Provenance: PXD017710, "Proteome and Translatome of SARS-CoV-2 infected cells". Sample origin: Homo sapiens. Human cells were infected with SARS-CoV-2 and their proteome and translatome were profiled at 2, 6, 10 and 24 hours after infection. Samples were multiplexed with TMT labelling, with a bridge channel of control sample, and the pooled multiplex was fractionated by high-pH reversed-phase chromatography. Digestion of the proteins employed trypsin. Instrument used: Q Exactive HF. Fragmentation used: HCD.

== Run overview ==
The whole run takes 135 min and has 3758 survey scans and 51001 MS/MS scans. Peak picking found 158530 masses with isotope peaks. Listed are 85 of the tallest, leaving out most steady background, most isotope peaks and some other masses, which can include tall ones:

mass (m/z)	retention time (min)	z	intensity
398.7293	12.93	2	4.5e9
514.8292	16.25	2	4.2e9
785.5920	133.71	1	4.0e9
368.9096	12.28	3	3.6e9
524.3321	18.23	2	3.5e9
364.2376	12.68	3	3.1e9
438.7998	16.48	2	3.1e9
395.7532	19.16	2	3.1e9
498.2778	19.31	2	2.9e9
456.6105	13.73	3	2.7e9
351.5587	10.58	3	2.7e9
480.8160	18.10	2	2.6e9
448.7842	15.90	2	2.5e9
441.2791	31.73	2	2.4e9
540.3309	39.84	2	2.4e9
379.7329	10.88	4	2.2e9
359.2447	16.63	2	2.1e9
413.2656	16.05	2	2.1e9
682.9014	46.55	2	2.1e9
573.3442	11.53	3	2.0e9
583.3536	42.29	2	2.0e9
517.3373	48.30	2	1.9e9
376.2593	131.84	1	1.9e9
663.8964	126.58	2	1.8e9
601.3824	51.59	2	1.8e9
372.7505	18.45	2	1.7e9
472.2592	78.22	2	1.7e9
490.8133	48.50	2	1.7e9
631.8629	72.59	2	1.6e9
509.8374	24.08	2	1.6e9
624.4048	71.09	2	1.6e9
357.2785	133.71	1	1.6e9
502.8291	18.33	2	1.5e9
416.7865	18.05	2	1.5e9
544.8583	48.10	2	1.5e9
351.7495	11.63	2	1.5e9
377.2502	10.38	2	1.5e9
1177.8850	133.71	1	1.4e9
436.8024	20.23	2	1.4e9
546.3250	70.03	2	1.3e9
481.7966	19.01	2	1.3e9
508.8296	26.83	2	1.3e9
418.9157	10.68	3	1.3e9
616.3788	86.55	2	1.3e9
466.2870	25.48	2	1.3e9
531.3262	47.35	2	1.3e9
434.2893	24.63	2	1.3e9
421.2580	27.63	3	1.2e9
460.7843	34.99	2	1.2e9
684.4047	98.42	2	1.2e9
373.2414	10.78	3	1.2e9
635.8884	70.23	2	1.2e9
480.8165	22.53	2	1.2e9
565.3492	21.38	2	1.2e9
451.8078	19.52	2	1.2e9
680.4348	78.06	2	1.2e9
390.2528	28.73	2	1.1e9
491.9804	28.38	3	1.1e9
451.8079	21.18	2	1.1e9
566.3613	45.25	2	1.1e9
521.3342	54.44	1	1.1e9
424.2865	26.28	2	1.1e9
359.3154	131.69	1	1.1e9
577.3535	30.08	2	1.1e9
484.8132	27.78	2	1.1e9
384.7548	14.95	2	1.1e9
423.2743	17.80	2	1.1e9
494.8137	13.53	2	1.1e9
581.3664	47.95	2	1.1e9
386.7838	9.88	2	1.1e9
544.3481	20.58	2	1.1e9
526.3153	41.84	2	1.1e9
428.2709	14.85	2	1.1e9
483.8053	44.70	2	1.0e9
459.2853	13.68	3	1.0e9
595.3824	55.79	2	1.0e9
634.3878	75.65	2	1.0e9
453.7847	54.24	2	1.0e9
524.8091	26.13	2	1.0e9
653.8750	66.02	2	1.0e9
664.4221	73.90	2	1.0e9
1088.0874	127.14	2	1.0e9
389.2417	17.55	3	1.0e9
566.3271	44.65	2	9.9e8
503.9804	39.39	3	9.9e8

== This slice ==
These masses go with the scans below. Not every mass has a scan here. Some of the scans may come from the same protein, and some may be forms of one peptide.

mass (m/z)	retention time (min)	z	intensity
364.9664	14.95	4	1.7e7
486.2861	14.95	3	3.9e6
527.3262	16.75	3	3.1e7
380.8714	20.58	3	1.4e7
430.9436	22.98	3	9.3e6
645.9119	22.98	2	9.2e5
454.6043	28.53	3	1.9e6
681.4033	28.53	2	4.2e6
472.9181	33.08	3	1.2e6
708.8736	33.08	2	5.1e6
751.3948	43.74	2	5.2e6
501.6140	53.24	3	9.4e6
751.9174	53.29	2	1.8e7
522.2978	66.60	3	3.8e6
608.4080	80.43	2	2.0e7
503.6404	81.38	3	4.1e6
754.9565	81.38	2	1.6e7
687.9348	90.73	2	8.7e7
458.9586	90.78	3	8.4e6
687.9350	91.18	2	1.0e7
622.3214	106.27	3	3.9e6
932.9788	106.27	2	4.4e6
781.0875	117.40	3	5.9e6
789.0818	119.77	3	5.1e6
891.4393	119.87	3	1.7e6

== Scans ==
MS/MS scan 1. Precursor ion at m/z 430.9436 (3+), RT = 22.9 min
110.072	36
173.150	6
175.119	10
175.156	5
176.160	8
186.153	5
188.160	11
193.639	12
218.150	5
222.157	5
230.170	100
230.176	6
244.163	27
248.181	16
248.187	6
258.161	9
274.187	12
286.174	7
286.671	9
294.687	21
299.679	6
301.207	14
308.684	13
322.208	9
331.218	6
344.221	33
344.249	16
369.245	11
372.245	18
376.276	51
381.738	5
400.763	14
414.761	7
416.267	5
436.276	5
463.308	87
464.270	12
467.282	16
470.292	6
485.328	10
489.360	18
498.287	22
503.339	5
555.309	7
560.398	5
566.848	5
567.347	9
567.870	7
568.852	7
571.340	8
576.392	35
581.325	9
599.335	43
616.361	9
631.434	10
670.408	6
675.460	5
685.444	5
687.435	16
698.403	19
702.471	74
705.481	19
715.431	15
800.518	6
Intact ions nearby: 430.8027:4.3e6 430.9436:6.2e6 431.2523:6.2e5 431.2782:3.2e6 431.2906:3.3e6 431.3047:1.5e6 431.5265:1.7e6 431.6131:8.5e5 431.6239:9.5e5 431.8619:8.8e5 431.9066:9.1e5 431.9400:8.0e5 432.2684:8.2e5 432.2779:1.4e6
Proposed sequence: [+229.1629]-RETVISK[+229.1629] (99%)
Protein: Cation-independent mannose-6-phosphate receptor (IGF2R, P11717)
What each peak is:
b1^2+ 193.639
intact tag 230.170
b2^2+ 258.161
b3-18^2+ 299.679
b3^2+ 308.684
y1 376.276
b5^2+ 414.761
y2 463.308
b2-17 498.287
y3 576.392
b3-17 599.335
b3 616.361
y4 675.460
a4 687.435
b4-17 698.403
b4 715.431

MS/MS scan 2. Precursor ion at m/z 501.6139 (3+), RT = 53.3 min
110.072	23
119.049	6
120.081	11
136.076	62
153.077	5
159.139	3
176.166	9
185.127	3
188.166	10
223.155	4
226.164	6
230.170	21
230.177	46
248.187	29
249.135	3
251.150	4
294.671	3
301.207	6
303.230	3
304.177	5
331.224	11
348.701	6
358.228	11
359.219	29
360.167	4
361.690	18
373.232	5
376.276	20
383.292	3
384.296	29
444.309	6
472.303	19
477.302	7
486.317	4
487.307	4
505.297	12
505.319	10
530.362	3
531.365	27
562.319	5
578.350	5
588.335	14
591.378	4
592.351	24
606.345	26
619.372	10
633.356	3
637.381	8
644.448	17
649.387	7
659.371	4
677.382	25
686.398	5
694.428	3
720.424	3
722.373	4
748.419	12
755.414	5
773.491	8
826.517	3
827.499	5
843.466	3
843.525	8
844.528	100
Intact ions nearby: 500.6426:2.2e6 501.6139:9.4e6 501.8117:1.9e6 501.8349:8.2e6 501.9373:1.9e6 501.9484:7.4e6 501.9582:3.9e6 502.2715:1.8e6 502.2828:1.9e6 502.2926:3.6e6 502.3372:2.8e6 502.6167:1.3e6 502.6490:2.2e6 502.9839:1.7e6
Proposed sequence: [+229.1629]-AGFTAAYSEK[+229.1629] (99%)
Protein: Cation-independent mannose-6-phosphate receptor (IGF2R, P11717)
What each peak is:
immonium F 120.081
immonium Y 136.076
intact tag 230.170
b1 301.207
b2 358.228
y1 376.276
a3 477.302
y2-18 487.307
b3 505.297
y2 505.319
a4 578.350
b4-18 588.335
y3 592.351
b4 606.345
a5 649.387
b5-18 659.371
b5 677.382
a6 720.424
b6 748.419
y4 755.414

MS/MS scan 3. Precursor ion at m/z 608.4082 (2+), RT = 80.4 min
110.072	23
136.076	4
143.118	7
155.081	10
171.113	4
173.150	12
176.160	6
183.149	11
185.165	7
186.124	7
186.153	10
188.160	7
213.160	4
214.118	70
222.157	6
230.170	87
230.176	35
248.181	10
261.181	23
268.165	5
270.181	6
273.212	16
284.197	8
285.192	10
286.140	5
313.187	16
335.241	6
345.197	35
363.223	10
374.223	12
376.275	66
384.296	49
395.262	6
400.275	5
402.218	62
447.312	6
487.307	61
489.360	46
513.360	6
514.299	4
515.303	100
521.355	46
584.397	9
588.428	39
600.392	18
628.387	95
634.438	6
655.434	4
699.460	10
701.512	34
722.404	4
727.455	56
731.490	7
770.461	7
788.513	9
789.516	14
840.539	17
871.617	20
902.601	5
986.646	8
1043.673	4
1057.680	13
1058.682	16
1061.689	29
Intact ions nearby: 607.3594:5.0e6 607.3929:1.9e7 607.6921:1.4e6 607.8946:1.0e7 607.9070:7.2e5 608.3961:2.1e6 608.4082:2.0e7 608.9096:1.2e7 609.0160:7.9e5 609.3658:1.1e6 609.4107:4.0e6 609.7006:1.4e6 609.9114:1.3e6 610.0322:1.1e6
Proposed sequence: [+229.1629]-DGIIVLK[+229.1629] (99%)
Protein: Cation-independent mannose-6-phosphate receptor (IGF2R, P11717)
What each peak is:
internal GI-28 143.118
internal GI 171.113
internal IV-28 185.165
internal IV 213.160
intact tag 230.170
internal GII 284.197
b1 345.197
a2 374.223
y1 376.275
b2 402.218
a3 487.307
y2 489.360
b3 515.303
y3 588.428
a4 600.392
b4 628.387
a5 699.460
y4 701.512
b5 727.455
b6 840.539
y6 871.617

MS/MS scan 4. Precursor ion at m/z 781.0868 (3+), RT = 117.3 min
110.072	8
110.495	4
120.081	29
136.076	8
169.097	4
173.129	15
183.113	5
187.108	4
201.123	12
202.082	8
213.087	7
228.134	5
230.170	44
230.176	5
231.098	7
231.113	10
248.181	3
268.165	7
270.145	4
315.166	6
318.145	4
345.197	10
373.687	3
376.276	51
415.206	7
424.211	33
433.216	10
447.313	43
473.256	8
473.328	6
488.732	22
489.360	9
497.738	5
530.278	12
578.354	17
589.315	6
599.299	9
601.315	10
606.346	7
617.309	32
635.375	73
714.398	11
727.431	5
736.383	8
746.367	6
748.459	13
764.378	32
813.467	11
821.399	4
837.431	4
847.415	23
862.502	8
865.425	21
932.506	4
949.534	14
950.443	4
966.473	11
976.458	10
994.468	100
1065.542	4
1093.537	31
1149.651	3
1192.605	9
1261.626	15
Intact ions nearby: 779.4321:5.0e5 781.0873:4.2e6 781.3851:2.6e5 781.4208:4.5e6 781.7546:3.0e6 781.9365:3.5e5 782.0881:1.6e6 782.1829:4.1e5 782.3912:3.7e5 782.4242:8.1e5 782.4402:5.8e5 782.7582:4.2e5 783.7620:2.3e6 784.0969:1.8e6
Proposed sequence: [+229.1629]-DQGSFTEVVSISNLGMAK[+229.1629] (99%)
Protein: Cation-independent mannose-6-phosphate receptor (IGF2R, P11717)
What each peak is:
immonium F 120.081
internal VS-18 169.097
internal SI-28 173.129
internal SI-18 183.113
internal VS 187.108
internal SI 201.123
internal SN 202.082
internal TE-18 213.087
internal NL 228.134
intact tag 230.170
internal TE 231.098
internal ISN 315.166
b1 345.197
y1 376.276
y2 447.313
b2 473.256
b3 530.278
y3 578.354
a4 589.315
b4-18 599.299
b4 617.309
y4 635.375
a5 736.383
b5-18 746.367
y5 748.459
b5 764.378
a6 837.431
b6-18 847.415
y6 862.502
b6 865.425
y7-17 932.506
y7 949.534
a7 966.473
b7-18 976.458
b7 994.468
a8 1065.542
b8 1093.537
y9 1149.651
b9 1192.605
b10-18 1261.626

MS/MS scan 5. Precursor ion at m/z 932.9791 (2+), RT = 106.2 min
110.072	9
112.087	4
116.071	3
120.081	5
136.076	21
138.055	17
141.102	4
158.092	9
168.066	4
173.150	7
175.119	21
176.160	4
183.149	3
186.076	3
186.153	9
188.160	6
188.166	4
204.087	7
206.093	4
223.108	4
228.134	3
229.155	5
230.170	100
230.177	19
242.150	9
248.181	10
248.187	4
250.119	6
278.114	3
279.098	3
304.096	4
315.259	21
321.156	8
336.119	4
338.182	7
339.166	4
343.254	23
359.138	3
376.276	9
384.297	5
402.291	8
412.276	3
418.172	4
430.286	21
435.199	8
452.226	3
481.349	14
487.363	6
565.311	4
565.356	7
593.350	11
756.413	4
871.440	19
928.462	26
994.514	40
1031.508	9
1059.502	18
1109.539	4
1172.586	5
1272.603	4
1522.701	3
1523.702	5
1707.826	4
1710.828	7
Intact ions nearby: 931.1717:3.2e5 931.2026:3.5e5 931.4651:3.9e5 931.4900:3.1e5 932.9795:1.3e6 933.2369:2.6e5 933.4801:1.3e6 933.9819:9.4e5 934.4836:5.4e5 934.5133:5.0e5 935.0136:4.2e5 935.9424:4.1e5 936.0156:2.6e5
Proposed sequence: [+229.1629]-LSYYDGMIQLNYR (99%)
Protein: Cation-independent mannose-6-phosphate receptor (IGF2R, P11717)
What each peak is:
immonium R-17 112.087
immonium Y 136.076
y1-17 158.092
y1 175.119
internal LN 228.134
intact tag 230.170
internal IQ 242.150
internal NY-28 250.119
internal NY 278.114
internal YD 279.098
internal DGM 304.096
a1 315.259
y2-17 321.156
internal YDG 336.119
y2 338.182
b1 343.254
a2 402.291
b2-18 412.276
b2 430.286
y3-17 435.199
y3 452.226
y4 565.311
a3 565.356
b3 593.350
b4 756.413
b5 871.440
b6 928.462
y8 994.514
a7 1031.508
b7 1059.502
y9 1109.539
b8 1172.586
y10 1272.603
y12 1522.701
y12 13C 1523.702

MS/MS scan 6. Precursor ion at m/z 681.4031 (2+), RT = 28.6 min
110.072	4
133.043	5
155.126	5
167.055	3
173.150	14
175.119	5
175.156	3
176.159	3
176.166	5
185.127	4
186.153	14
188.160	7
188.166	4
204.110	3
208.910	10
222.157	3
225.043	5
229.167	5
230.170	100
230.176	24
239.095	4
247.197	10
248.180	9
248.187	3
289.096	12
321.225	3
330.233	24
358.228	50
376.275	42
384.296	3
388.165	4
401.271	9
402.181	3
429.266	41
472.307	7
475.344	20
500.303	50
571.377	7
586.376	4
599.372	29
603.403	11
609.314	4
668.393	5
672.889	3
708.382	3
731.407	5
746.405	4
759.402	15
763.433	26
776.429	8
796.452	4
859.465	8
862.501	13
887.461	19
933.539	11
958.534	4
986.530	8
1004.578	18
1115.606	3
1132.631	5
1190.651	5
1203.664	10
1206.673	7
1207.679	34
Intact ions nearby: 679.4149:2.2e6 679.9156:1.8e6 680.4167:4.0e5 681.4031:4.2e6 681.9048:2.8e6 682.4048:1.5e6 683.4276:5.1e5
Proposed sequence: [+229.1629]-QAAVC[+57.0215]QVK[+229.1629] (99%)
Protein: Cation-independent mannose-6-phosphate receptor (IGF2R, P11717)
What each peak is:
immonium C(cam) 133.043
intact tag 230.170
internal C[+57.0215]Q 289.096
a1 330.233
b1 358.228
y1 376.275
internal VC[+57.0215]Q 388.165
a2 401.271
internal AAVC[+57.0215] 402.181
b2 429.266
a3 472.307
y2 475.344
b3 500.303
a4 571.377
y3-17 586.376
b4 599.372
y3 603.403
precursor-17^2+ 672.889
a5 731.407
y4-17 746.405
b5 759.402
y4 763.433
a6 859.465
y5 862.501
b6 887.461
y6 933.539
a7 958.534
b7 986.530
y7 1004.578

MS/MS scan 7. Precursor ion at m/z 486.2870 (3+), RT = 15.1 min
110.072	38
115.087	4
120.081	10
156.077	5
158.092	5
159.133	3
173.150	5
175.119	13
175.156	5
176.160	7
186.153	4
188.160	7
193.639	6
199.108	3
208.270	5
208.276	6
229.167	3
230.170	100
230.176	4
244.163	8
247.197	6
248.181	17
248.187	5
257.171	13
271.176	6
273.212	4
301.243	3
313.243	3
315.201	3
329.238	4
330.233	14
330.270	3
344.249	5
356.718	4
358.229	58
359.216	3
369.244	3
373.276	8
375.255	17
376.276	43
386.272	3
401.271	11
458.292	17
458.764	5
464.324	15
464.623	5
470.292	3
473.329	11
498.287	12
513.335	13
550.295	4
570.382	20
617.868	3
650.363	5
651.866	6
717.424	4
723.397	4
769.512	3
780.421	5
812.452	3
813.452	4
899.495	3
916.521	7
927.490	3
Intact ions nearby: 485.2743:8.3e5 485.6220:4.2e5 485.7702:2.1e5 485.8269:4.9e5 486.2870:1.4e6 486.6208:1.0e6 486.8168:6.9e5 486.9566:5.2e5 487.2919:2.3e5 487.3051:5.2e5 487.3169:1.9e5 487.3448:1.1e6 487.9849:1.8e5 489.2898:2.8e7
Proposed sequence: [+229.1629]-REPQGFHK[+229.1629] (98%)
Protein: Cation-independent mannose-6-phosphate receptor (IGF2R, P11717)
What each peak is:
immonium H 110.072
immonium F 120.081
b1^2+ 193.639
intact tag 230.170
y2^2+ 257.171
y4^2+ 359.216
y1 376.276
b1 386.272
b2-17 498.287
y2 513.335
y4 717.424
b4-17 723.397
b5-17 780.421
b6-17 927.490

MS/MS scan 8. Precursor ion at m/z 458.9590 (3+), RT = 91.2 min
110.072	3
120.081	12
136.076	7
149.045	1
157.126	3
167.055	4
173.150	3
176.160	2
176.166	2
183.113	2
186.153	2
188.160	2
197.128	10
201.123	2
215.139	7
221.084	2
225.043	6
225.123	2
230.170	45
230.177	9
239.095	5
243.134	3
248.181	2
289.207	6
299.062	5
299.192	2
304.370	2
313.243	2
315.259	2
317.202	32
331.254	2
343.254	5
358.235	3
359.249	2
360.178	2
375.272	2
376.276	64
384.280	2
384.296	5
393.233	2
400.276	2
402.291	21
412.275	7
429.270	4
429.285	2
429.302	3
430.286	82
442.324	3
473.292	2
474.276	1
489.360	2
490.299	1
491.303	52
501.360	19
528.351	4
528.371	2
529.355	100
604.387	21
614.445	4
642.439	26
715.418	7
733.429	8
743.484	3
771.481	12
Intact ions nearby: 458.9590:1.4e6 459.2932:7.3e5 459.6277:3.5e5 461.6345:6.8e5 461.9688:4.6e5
Proposed sequence: [+229.1629]-SLVIELDK[+229.1629] (99%)
Protein: SWI/SNF-related matrix-associated actin-dependent regulator of chromatin subfamily D member 2 (SMARCD2, Q92925) (or a close relative)
What each peak is:
internal IE-28 215.139
internal IE-18 225.123
intact tag 230.170
internal IE 243.134
a1 289.207
b1 317.202
y1-17 359.249
y1 376.276
a2 402.291
b2-18 412.275
b2 430.286
y6^2+ 473.292
y2-17 474.276
y2 491.303
a3 501.360
b3 529.355
y3 604.387
a4 614.445
b4 642.439
y4-18 715.418
y4 733.429
a5 743.484
b5 771.481

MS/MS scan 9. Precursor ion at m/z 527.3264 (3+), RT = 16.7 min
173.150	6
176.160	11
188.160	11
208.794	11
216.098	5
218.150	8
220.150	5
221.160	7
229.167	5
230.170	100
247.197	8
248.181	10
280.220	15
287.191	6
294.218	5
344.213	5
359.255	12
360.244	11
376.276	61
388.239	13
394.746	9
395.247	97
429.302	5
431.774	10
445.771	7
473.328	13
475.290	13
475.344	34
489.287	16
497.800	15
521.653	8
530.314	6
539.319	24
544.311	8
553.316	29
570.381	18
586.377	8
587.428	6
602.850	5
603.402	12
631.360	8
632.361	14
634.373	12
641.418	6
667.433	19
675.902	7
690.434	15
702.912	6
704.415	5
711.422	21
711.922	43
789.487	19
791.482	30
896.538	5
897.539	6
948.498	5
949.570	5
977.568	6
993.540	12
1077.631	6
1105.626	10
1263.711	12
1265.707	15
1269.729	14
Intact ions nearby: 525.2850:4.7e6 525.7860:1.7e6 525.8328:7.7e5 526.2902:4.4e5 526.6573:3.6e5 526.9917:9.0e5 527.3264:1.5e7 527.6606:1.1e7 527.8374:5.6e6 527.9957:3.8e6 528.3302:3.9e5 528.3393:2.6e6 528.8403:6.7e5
Proposed sequence: [+229.1629]-K[+229.1629]SDTSQVK[+229.1629] (99%)
Protein: Cation-independent mannose-6-phosphate receptor (IGF2R, P11717)
What each peak is:
internal SQ 216.098
intact tag 230.170
b1^2+ 294.218
y1 376.276
b3^2+ 395.247
b4^2+ 445.771
y2 475.344
b5^2+ 489.287
precursor-17^3+ 521.653
b6-18^2+ 544.311
b6^2+ 553.316
y3-17 586.377
b1 587.428
b7^2+ 602.850
y3 603.402
y4 690.434
b3 789.487
y5 791.482
a5 949.570
b5 977.568
y7 993.540
a6 1077.631
b6 1105.626

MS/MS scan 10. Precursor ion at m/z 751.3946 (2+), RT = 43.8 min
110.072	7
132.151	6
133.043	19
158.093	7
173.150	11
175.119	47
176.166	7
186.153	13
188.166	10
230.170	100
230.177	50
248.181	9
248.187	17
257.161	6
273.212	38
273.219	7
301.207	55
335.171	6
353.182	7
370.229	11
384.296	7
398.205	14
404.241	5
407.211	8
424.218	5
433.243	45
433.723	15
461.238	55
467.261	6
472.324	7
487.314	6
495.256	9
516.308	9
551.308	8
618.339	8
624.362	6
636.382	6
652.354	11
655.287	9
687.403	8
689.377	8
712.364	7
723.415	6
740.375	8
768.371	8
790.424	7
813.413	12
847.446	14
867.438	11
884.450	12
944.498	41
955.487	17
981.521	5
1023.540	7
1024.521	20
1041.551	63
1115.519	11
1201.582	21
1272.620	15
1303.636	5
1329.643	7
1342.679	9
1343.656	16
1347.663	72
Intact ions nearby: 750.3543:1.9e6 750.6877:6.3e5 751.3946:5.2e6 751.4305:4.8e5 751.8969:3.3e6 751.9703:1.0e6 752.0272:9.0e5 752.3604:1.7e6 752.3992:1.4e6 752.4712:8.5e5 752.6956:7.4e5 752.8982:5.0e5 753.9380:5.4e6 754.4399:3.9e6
Proposed sequence: [+229.1629]-AC[+57.0215]PPGTAAC[+57.0215]LVR (99%)
Protein: Cation-independent mannose-6-phosphate receptor (IGF2R, P11717)
What each peak is:
immonium C(cam) 133.043
y1-17 158.093
y1 175.119
intact tag 230.170
y2-17 257.161
a1 273.212
b1 301.207
internal PPGT 353.182
internal PGTAA 398.205
internal PPGTA 424.218
a2 433.243
b2 461.238
internal PPGTAA 495.256
y5 618.339
y6 689.377
b5 712.364
y7 790.424
b6 813.413
y8 847.446
b7 884.450
y9 944.498
b8 955.487
y10-18 1023.540
y10-17 1024.521
y10 1041.551
b9 1115.519
y11 1201.582

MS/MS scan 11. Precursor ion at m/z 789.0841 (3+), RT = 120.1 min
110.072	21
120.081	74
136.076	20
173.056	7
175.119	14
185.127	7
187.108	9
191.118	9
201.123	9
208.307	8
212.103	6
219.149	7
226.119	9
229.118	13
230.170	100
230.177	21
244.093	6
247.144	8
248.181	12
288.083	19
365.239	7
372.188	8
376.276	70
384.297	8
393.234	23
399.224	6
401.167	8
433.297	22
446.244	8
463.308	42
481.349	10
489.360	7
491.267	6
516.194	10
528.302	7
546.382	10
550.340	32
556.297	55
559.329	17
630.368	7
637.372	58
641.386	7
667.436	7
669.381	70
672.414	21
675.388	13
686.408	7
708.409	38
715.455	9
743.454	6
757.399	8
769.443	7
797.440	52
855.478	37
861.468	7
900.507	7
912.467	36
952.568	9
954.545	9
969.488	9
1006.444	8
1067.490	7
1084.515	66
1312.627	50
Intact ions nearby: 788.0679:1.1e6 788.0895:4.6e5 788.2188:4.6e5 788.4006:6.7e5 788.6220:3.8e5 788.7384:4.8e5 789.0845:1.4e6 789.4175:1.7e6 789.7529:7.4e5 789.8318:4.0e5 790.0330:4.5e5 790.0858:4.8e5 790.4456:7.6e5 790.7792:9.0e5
Proposed sequence: [+229.1629]-YYLQDGDLDVVFASSSK[+229.1629] (99%)
Protein: Cation-independent mannose-6-phosphate receptor (IGF2R, P11717)
What each peak is:
immonium F 120.081
immonium Y 136.076
internal DG 173.056
internal DL-28 201.123
internal VF-28 219.149
internal DL 229.118
intact tag 230.170
internal QD 244.093
internal VF 247.144
internal DGD 288.083
a1 365.239
y1 376.276
b1 393.234
internal DGDL 401.167
y2 463.308
a2 528.302
y3 550.340
b2 556.297
y4 637.372
a3 641.386
b3 669.381
y5 708.409
a4 769.443
b4 797.440
y6 855.478
b5 912.467
y7 954.545
b6 969.488
b7-17 1067.490
b7 1084.515
b9 1312.627

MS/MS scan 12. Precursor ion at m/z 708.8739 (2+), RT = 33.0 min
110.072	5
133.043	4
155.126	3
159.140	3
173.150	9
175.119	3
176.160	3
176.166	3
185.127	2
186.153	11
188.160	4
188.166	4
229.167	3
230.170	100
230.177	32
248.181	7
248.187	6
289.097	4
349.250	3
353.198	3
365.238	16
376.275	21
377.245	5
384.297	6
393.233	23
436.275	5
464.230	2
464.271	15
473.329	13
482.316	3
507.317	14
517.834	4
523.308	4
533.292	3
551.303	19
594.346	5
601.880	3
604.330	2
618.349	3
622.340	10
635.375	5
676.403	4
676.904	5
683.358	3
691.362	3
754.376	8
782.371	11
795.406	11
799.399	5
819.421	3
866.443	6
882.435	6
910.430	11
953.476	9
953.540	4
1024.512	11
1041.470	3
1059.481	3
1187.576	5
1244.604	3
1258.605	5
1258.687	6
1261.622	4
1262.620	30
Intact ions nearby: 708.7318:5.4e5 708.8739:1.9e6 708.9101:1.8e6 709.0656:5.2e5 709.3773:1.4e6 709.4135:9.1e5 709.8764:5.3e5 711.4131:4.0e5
Proposed sequence: [+229.1629]-YASAC[+57.0215]QMK[+229.1629] (99%)
Protein: Cation-independent mannose-6-phosphate receptor (IGF2R, P11717)
What each peak is:
immonium C(cam) 133.043
intact tag 230.170
a1 365.238
y1 376.275
b1 393.233
a2 436.275
b2 464.271
y2 507.317
a3 523.308
b3-18 533.292
b3 551.303
a4 594.346
b4-18 604.330
y3-17 618.349
b4 622.340
y3 635.375
a5 754.376
b5 782.371
y4 795.406
y5 866.443
a6 882.435
b6 910.430
y6 953.476
y7 1024.512
b7 1041.470

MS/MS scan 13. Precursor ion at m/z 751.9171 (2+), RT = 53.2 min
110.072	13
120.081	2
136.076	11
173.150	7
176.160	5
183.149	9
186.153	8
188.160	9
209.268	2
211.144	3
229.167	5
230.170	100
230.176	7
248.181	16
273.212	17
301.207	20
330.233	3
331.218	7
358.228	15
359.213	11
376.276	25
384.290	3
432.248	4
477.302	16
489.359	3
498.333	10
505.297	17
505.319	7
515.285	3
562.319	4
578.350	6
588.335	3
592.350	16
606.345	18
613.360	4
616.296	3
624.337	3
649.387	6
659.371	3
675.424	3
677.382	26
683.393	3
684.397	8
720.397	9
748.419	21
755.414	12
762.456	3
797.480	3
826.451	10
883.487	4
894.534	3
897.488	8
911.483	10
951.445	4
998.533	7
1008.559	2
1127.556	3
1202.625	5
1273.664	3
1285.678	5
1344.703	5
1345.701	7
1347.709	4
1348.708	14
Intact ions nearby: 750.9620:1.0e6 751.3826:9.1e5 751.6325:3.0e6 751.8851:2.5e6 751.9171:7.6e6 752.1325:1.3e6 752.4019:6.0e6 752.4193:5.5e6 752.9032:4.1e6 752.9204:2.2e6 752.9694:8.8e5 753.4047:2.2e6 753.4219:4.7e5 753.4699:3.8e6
Same neutral mass as scan 2, in a different charge state and at about the same time. The peaks in common include scan 2's b3, b4, b5, b6, y1, y2, y3 and y4.
Proposed sequence: [+229.1629]-AGFTAAYSEK[+229.1629] (99%)
Protein: Cation-independent mannose-6-phosphate receptor (IGF2R, P11717)
What each peak is:
immonium F 120.081
immonium Y 136.076
intact tag 230.170
a1 273.212
b1 301.207
a2 330.233
b2 358.228
y1 376.276
a3 477.302
b3 505.297
y2 505.319
a4 578.350
b4-18 588.335
y3 592.350
b4 606.345
a5 649.387
b5-18 659.371
b5 677.382
b6 748.419
y4 755.414
y5 826.451
a7 883.487
y6 897.488
b7 911.483
b9 1127.556
y9 1202.625

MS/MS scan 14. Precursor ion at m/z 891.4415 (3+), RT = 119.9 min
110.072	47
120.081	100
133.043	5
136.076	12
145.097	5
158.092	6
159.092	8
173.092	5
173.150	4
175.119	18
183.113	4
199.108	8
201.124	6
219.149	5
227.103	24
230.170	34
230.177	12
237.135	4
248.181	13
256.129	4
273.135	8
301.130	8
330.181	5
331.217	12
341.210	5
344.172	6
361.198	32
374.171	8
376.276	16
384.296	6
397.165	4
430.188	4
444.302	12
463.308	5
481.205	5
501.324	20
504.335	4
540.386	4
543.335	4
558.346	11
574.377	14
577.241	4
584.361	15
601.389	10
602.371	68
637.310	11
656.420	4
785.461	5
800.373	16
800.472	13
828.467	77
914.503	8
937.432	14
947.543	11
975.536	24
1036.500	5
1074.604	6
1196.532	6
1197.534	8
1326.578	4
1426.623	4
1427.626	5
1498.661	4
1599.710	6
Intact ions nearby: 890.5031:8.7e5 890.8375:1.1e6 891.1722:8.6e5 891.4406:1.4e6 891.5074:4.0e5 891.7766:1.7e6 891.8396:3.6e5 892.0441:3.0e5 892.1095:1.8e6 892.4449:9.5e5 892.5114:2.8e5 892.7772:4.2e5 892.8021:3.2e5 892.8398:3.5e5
Proposed sequence: [+229.1629]-TLGTPEFVTATEC[+57.0215]VHYFEWR (99%)
Protein: Cation-independent mannose-6-phosphate receptor (IGF2R, P11717)
What each peak is:
immonium H 110.072
immonium F 120.081
immonium C(cam) 133.043
immonium Y 136.076
internal TA-28 145.097
y1-17 158.092
immonium W 159.092
internal TA 173.092
y1 175.119
internal VT-18 183.113
internal TP 199.108
internal VT 201.124
internal PE 227.103
intact tag 230.170
internal VH 237.135
internal GTP 256.129
internal HY-28 273.135
internal HY 301.130
b1 331.217
y2-17 344.172
y2 361.198
internal PEF 374.171
internal C[+57.0215]VH 397.165
b2 444.302
b3 501.324
a4 574.377
internal HYFE 577.241
b4-18 584.361
b4 602.371
y4 637.310
y5 800.373
a6 800.472
b6 828.467
y6 937.432
a7 947.543
b7 975.536
y7 1036.500
b8 1074.604
y8 1196.532
y8 13C 1197.534
y10 1426.623
y10 13C 1427.626

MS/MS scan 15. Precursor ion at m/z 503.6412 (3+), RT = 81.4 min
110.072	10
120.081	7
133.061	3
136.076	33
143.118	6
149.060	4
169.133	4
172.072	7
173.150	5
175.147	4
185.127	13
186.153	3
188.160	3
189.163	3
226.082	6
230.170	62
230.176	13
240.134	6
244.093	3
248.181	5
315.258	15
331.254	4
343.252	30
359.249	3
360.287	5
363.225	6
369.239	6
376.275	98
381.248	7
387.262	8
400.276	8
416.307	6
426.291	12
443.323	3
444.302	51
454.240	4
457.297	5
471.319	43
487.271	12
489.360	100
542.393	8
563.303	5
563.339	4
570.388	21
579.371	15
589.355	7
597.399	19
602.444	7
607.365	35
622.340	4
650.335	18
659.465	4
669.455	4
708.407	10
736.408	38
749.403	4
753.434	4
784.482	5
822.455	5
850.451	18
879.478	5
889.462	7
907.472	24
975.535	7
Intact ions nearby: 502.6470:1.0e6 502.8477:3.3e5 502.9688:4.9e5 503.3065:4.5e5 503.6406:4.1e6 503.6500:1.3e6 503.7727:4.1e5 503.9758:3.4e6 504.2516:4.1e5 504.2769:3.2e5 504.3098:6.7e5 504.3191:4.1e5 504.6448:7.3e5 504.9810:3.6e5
Proposed sequence: [+229.1629]-LTYENGLLK[+229.1629] (99%)
Protein: Cation-independent mannose-6-phosphate receptor (IGF2R, P11717)
What each peak is:
immonium Y 136.076
internal NG 172.072
internal EN-18 226.082
intact tag 230.170
internal EN 244.093
a1 315.258
b1 343.252
y1-17 359.249
y1 376.275
a2 416.307
b2-18 426.291
b2 444.302
y2 489.360
a3 579.371
b3-18 589.355
y3 602.444
b3 607.365
y4 659.465
b4 736.408
a5 822.455
b5 850.451
a6 879.478
b6-18 889.462
b6 907.472

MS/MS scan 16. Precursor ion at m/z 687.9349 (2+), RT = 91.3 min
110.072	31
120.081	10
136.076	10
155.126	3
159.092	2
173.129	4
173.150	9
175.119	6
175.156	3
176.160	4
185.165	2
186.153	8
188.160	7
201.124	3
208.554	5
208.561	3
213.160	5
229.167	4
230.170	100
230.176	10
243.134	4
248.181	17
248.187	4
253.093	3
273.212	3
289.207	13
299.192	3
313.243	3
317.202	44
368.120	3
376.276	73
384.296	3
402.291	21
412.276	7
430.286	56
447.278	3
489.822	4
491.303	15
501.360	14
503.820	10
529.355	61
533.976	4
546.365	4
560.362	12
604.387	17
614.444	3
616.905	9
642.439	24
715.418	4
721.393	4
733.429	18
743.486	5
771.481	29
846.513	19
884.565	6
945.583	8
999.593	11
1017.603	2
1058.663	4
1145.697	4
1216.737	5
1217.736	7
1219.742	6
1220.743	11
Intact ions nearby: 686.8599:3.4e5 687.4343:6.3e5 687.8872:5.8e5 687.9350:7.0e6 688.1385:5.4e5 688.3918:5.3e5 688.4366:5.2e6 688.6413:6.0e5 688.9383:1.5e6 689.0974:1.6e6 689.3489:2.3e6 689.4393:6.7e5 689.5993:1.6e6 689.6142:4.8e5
The same neutral mass as scan 8, in a different charge state and at about the same time. The peaks in common include scan 8's b2, b3, b4, b5, y1, y2, y3 and y4.
Proposed sequence: [+229.1629]-SLVIELDK[+229.1629] (99%)
Protein: SWI/SNF-related matrix-associated actin-dependent regulator of chromatin subfamily D member 2 (SMARCD2, Q92925) (or a close relative)
What each peak is:
internal LV-28 185.165
internal LV 213.160
intact tag 230.170
internal IE 243.134
a1 289.207
b1 317.202
y1 376.276
a2 402.291
b2-18 412.276
b2 430.286
y2 491.303
a3 501.360
b3 529.355
y3 604.387
a4 614.444
b4 642.439
y4-18 715.418
y4 733.429
a5 743.486
b5 771.481
y5 846.513
b6 884.565
y6 945.583
b7 999.593
y7 1058.663

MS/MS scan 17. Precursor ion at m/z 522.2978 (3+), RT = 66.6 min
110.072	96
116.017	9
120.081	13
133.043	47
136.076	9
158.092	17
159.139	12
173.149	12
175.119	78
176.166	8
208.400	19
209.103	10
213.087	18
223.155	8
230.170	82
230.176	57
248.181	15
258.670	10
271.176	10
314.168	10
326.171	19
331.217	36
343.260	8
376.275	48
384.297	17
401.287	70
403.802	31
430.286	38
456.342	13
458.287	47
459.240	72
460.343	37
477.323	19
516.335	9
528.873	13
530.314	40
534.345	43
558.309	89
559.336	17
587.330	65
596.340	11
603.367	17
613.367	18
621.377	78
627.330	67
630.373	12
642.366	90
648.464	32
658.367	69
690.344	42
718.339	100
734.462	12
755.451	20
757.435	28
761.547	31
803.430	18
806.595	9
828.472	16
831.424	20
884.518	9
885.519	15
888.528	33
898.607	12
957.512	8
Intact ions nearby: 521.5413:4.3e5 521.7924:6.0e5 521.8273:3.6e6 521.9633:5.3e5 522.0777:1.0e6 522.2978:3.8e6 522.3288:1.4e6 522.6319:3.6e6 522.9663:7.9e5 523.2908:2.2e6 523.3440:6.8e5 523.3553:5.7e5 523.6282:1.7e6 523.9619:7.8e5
Proposed sequence: [+229.1629]-DGGVC[+57.0215]LLSGTK[+229.1629] (99%)
Protein: Cation-independent mannose-6-phosphate receptor (IGF2R, P11717)
What each peak is:
immonium C(cam) 133.043
intact tag 230.170
y3-18^2+ 258.670
y1 376.275
b3 459.240
y2 477.323
y3-18 516.335
a4 530.314
y3 534.345
b4 558.309
y4-18 603.367
y4 621.377
a5 690.344
b5 718.339
y5 734.462
a6 803.430
b6 831.424

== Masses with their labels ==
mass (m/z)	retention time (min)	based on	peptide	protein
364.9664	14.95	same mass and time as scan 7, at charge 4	[+229.1629]-REPQGFHK[+229.1629]	IGF2R
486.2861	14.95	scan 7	[+229.1629]-REPQGFHK[+229.1629]	IGF2R
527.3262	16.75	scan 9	[+229.1629]-K[+229.1629]SDTSQVK[+229.1629]	IGF2R
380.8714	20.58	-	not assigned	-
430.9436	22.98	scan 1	[+229.1629]-RETVISK[+229.1629]	IGF2R
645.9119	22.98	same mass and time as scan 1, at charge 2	[+229.1629]-RETVISK[+229.1629]	IGF2R
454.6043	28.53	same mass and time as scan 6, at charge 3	[+229.1629]-QAAVC[+57.0215]QVK[+229.1629]	IGF2R
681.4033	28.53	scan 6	[+229.1629]-QAAVC[+57.0215]QVK[+229.1629]	IGF2R
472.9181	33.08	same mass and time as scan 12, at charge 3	[+229.1629]-YASAC[+57.0215]QMK[+229.1629]	IGF2R
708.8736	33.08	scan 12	[+229.1629]-YASAC[+57.0215]QMK[+229.1629]	IGF2R
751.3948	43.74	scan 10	[+229.1629]-AC[+57.0215]PPGTAAC[+57.0215]LVR	IGF2R
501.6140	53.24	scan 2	[+229.1629]-AGFTAAYSEK[+229.1629]	IGF2R
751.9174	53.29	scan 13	[+229.1629]-AGFTAAYSEK[+229.1629]	IGF2R
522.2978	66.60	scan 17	[+229.1629]-DGGVC[+57.0215]LLSGTK[+229.1629]	IGF2R
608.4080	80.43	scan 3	[+229.1629]-DGIIVLK[+229.1629]	IGF2R
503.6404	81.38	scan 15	[+229.1629]-LTYENGLLK[+229.1629]	IGF2R
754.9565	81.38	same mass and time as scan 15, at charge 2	[+229.1629]-LTYENGLLK[+229.1629]	IGF2R
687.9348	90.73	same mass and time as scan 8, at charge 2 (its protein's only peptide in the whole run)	[+229.1629]-SLVIELDK[+229.1629]	SMARCD2 (or a close relative) (rests on one peptide)
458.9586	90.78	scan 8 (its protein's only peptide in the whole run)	[+229.1629]-SLVIELDK[+229.1629]	SMARCD2 (or a close relative) (rests on one peptide)
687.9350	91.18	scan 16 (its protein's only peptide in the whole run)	[+229.1629]-SLVIELDK[+229.1629]	SMARCD2 (or a close relative) (rests on one peptide)
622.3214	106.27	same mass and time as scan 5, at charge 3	[+229.1629]-LSYYDGMIQLNYR	IGF2R
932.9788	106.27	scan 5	[+229.1629]-LSYYDGMIQLNYR	IGF2R
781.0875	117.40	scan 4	[+229.1629]-DQGSFTEVVSISNLGMAK[+229.1629]	IGF2R
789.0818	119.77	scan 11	[+229.1629]-YYLQDGDLDVVFASSSK[+229.1629]	IGF2R
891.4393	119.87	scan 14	[+229.1629]-TLGTPEFVTATEC[+57.0215]VHYFEWR	IGF2R

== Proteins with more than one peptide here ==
- Scans 1, 2, 3, 4, 5, 6, 7, 9, 10, 11, 12, 13, 14, 15 and 17: 14 peptides of Cation-independent mannose-6-phosphate receptor (IGF2R, P11717). These scans cover residues 137-156, 227-238, 378-393, 698-710, 826-833, 837-854, 1286-1293, 1302-1310, 1448-1454, 1536-1545, 1852-1862, 2215-2231 and 2332-2338 of its 2491 residues.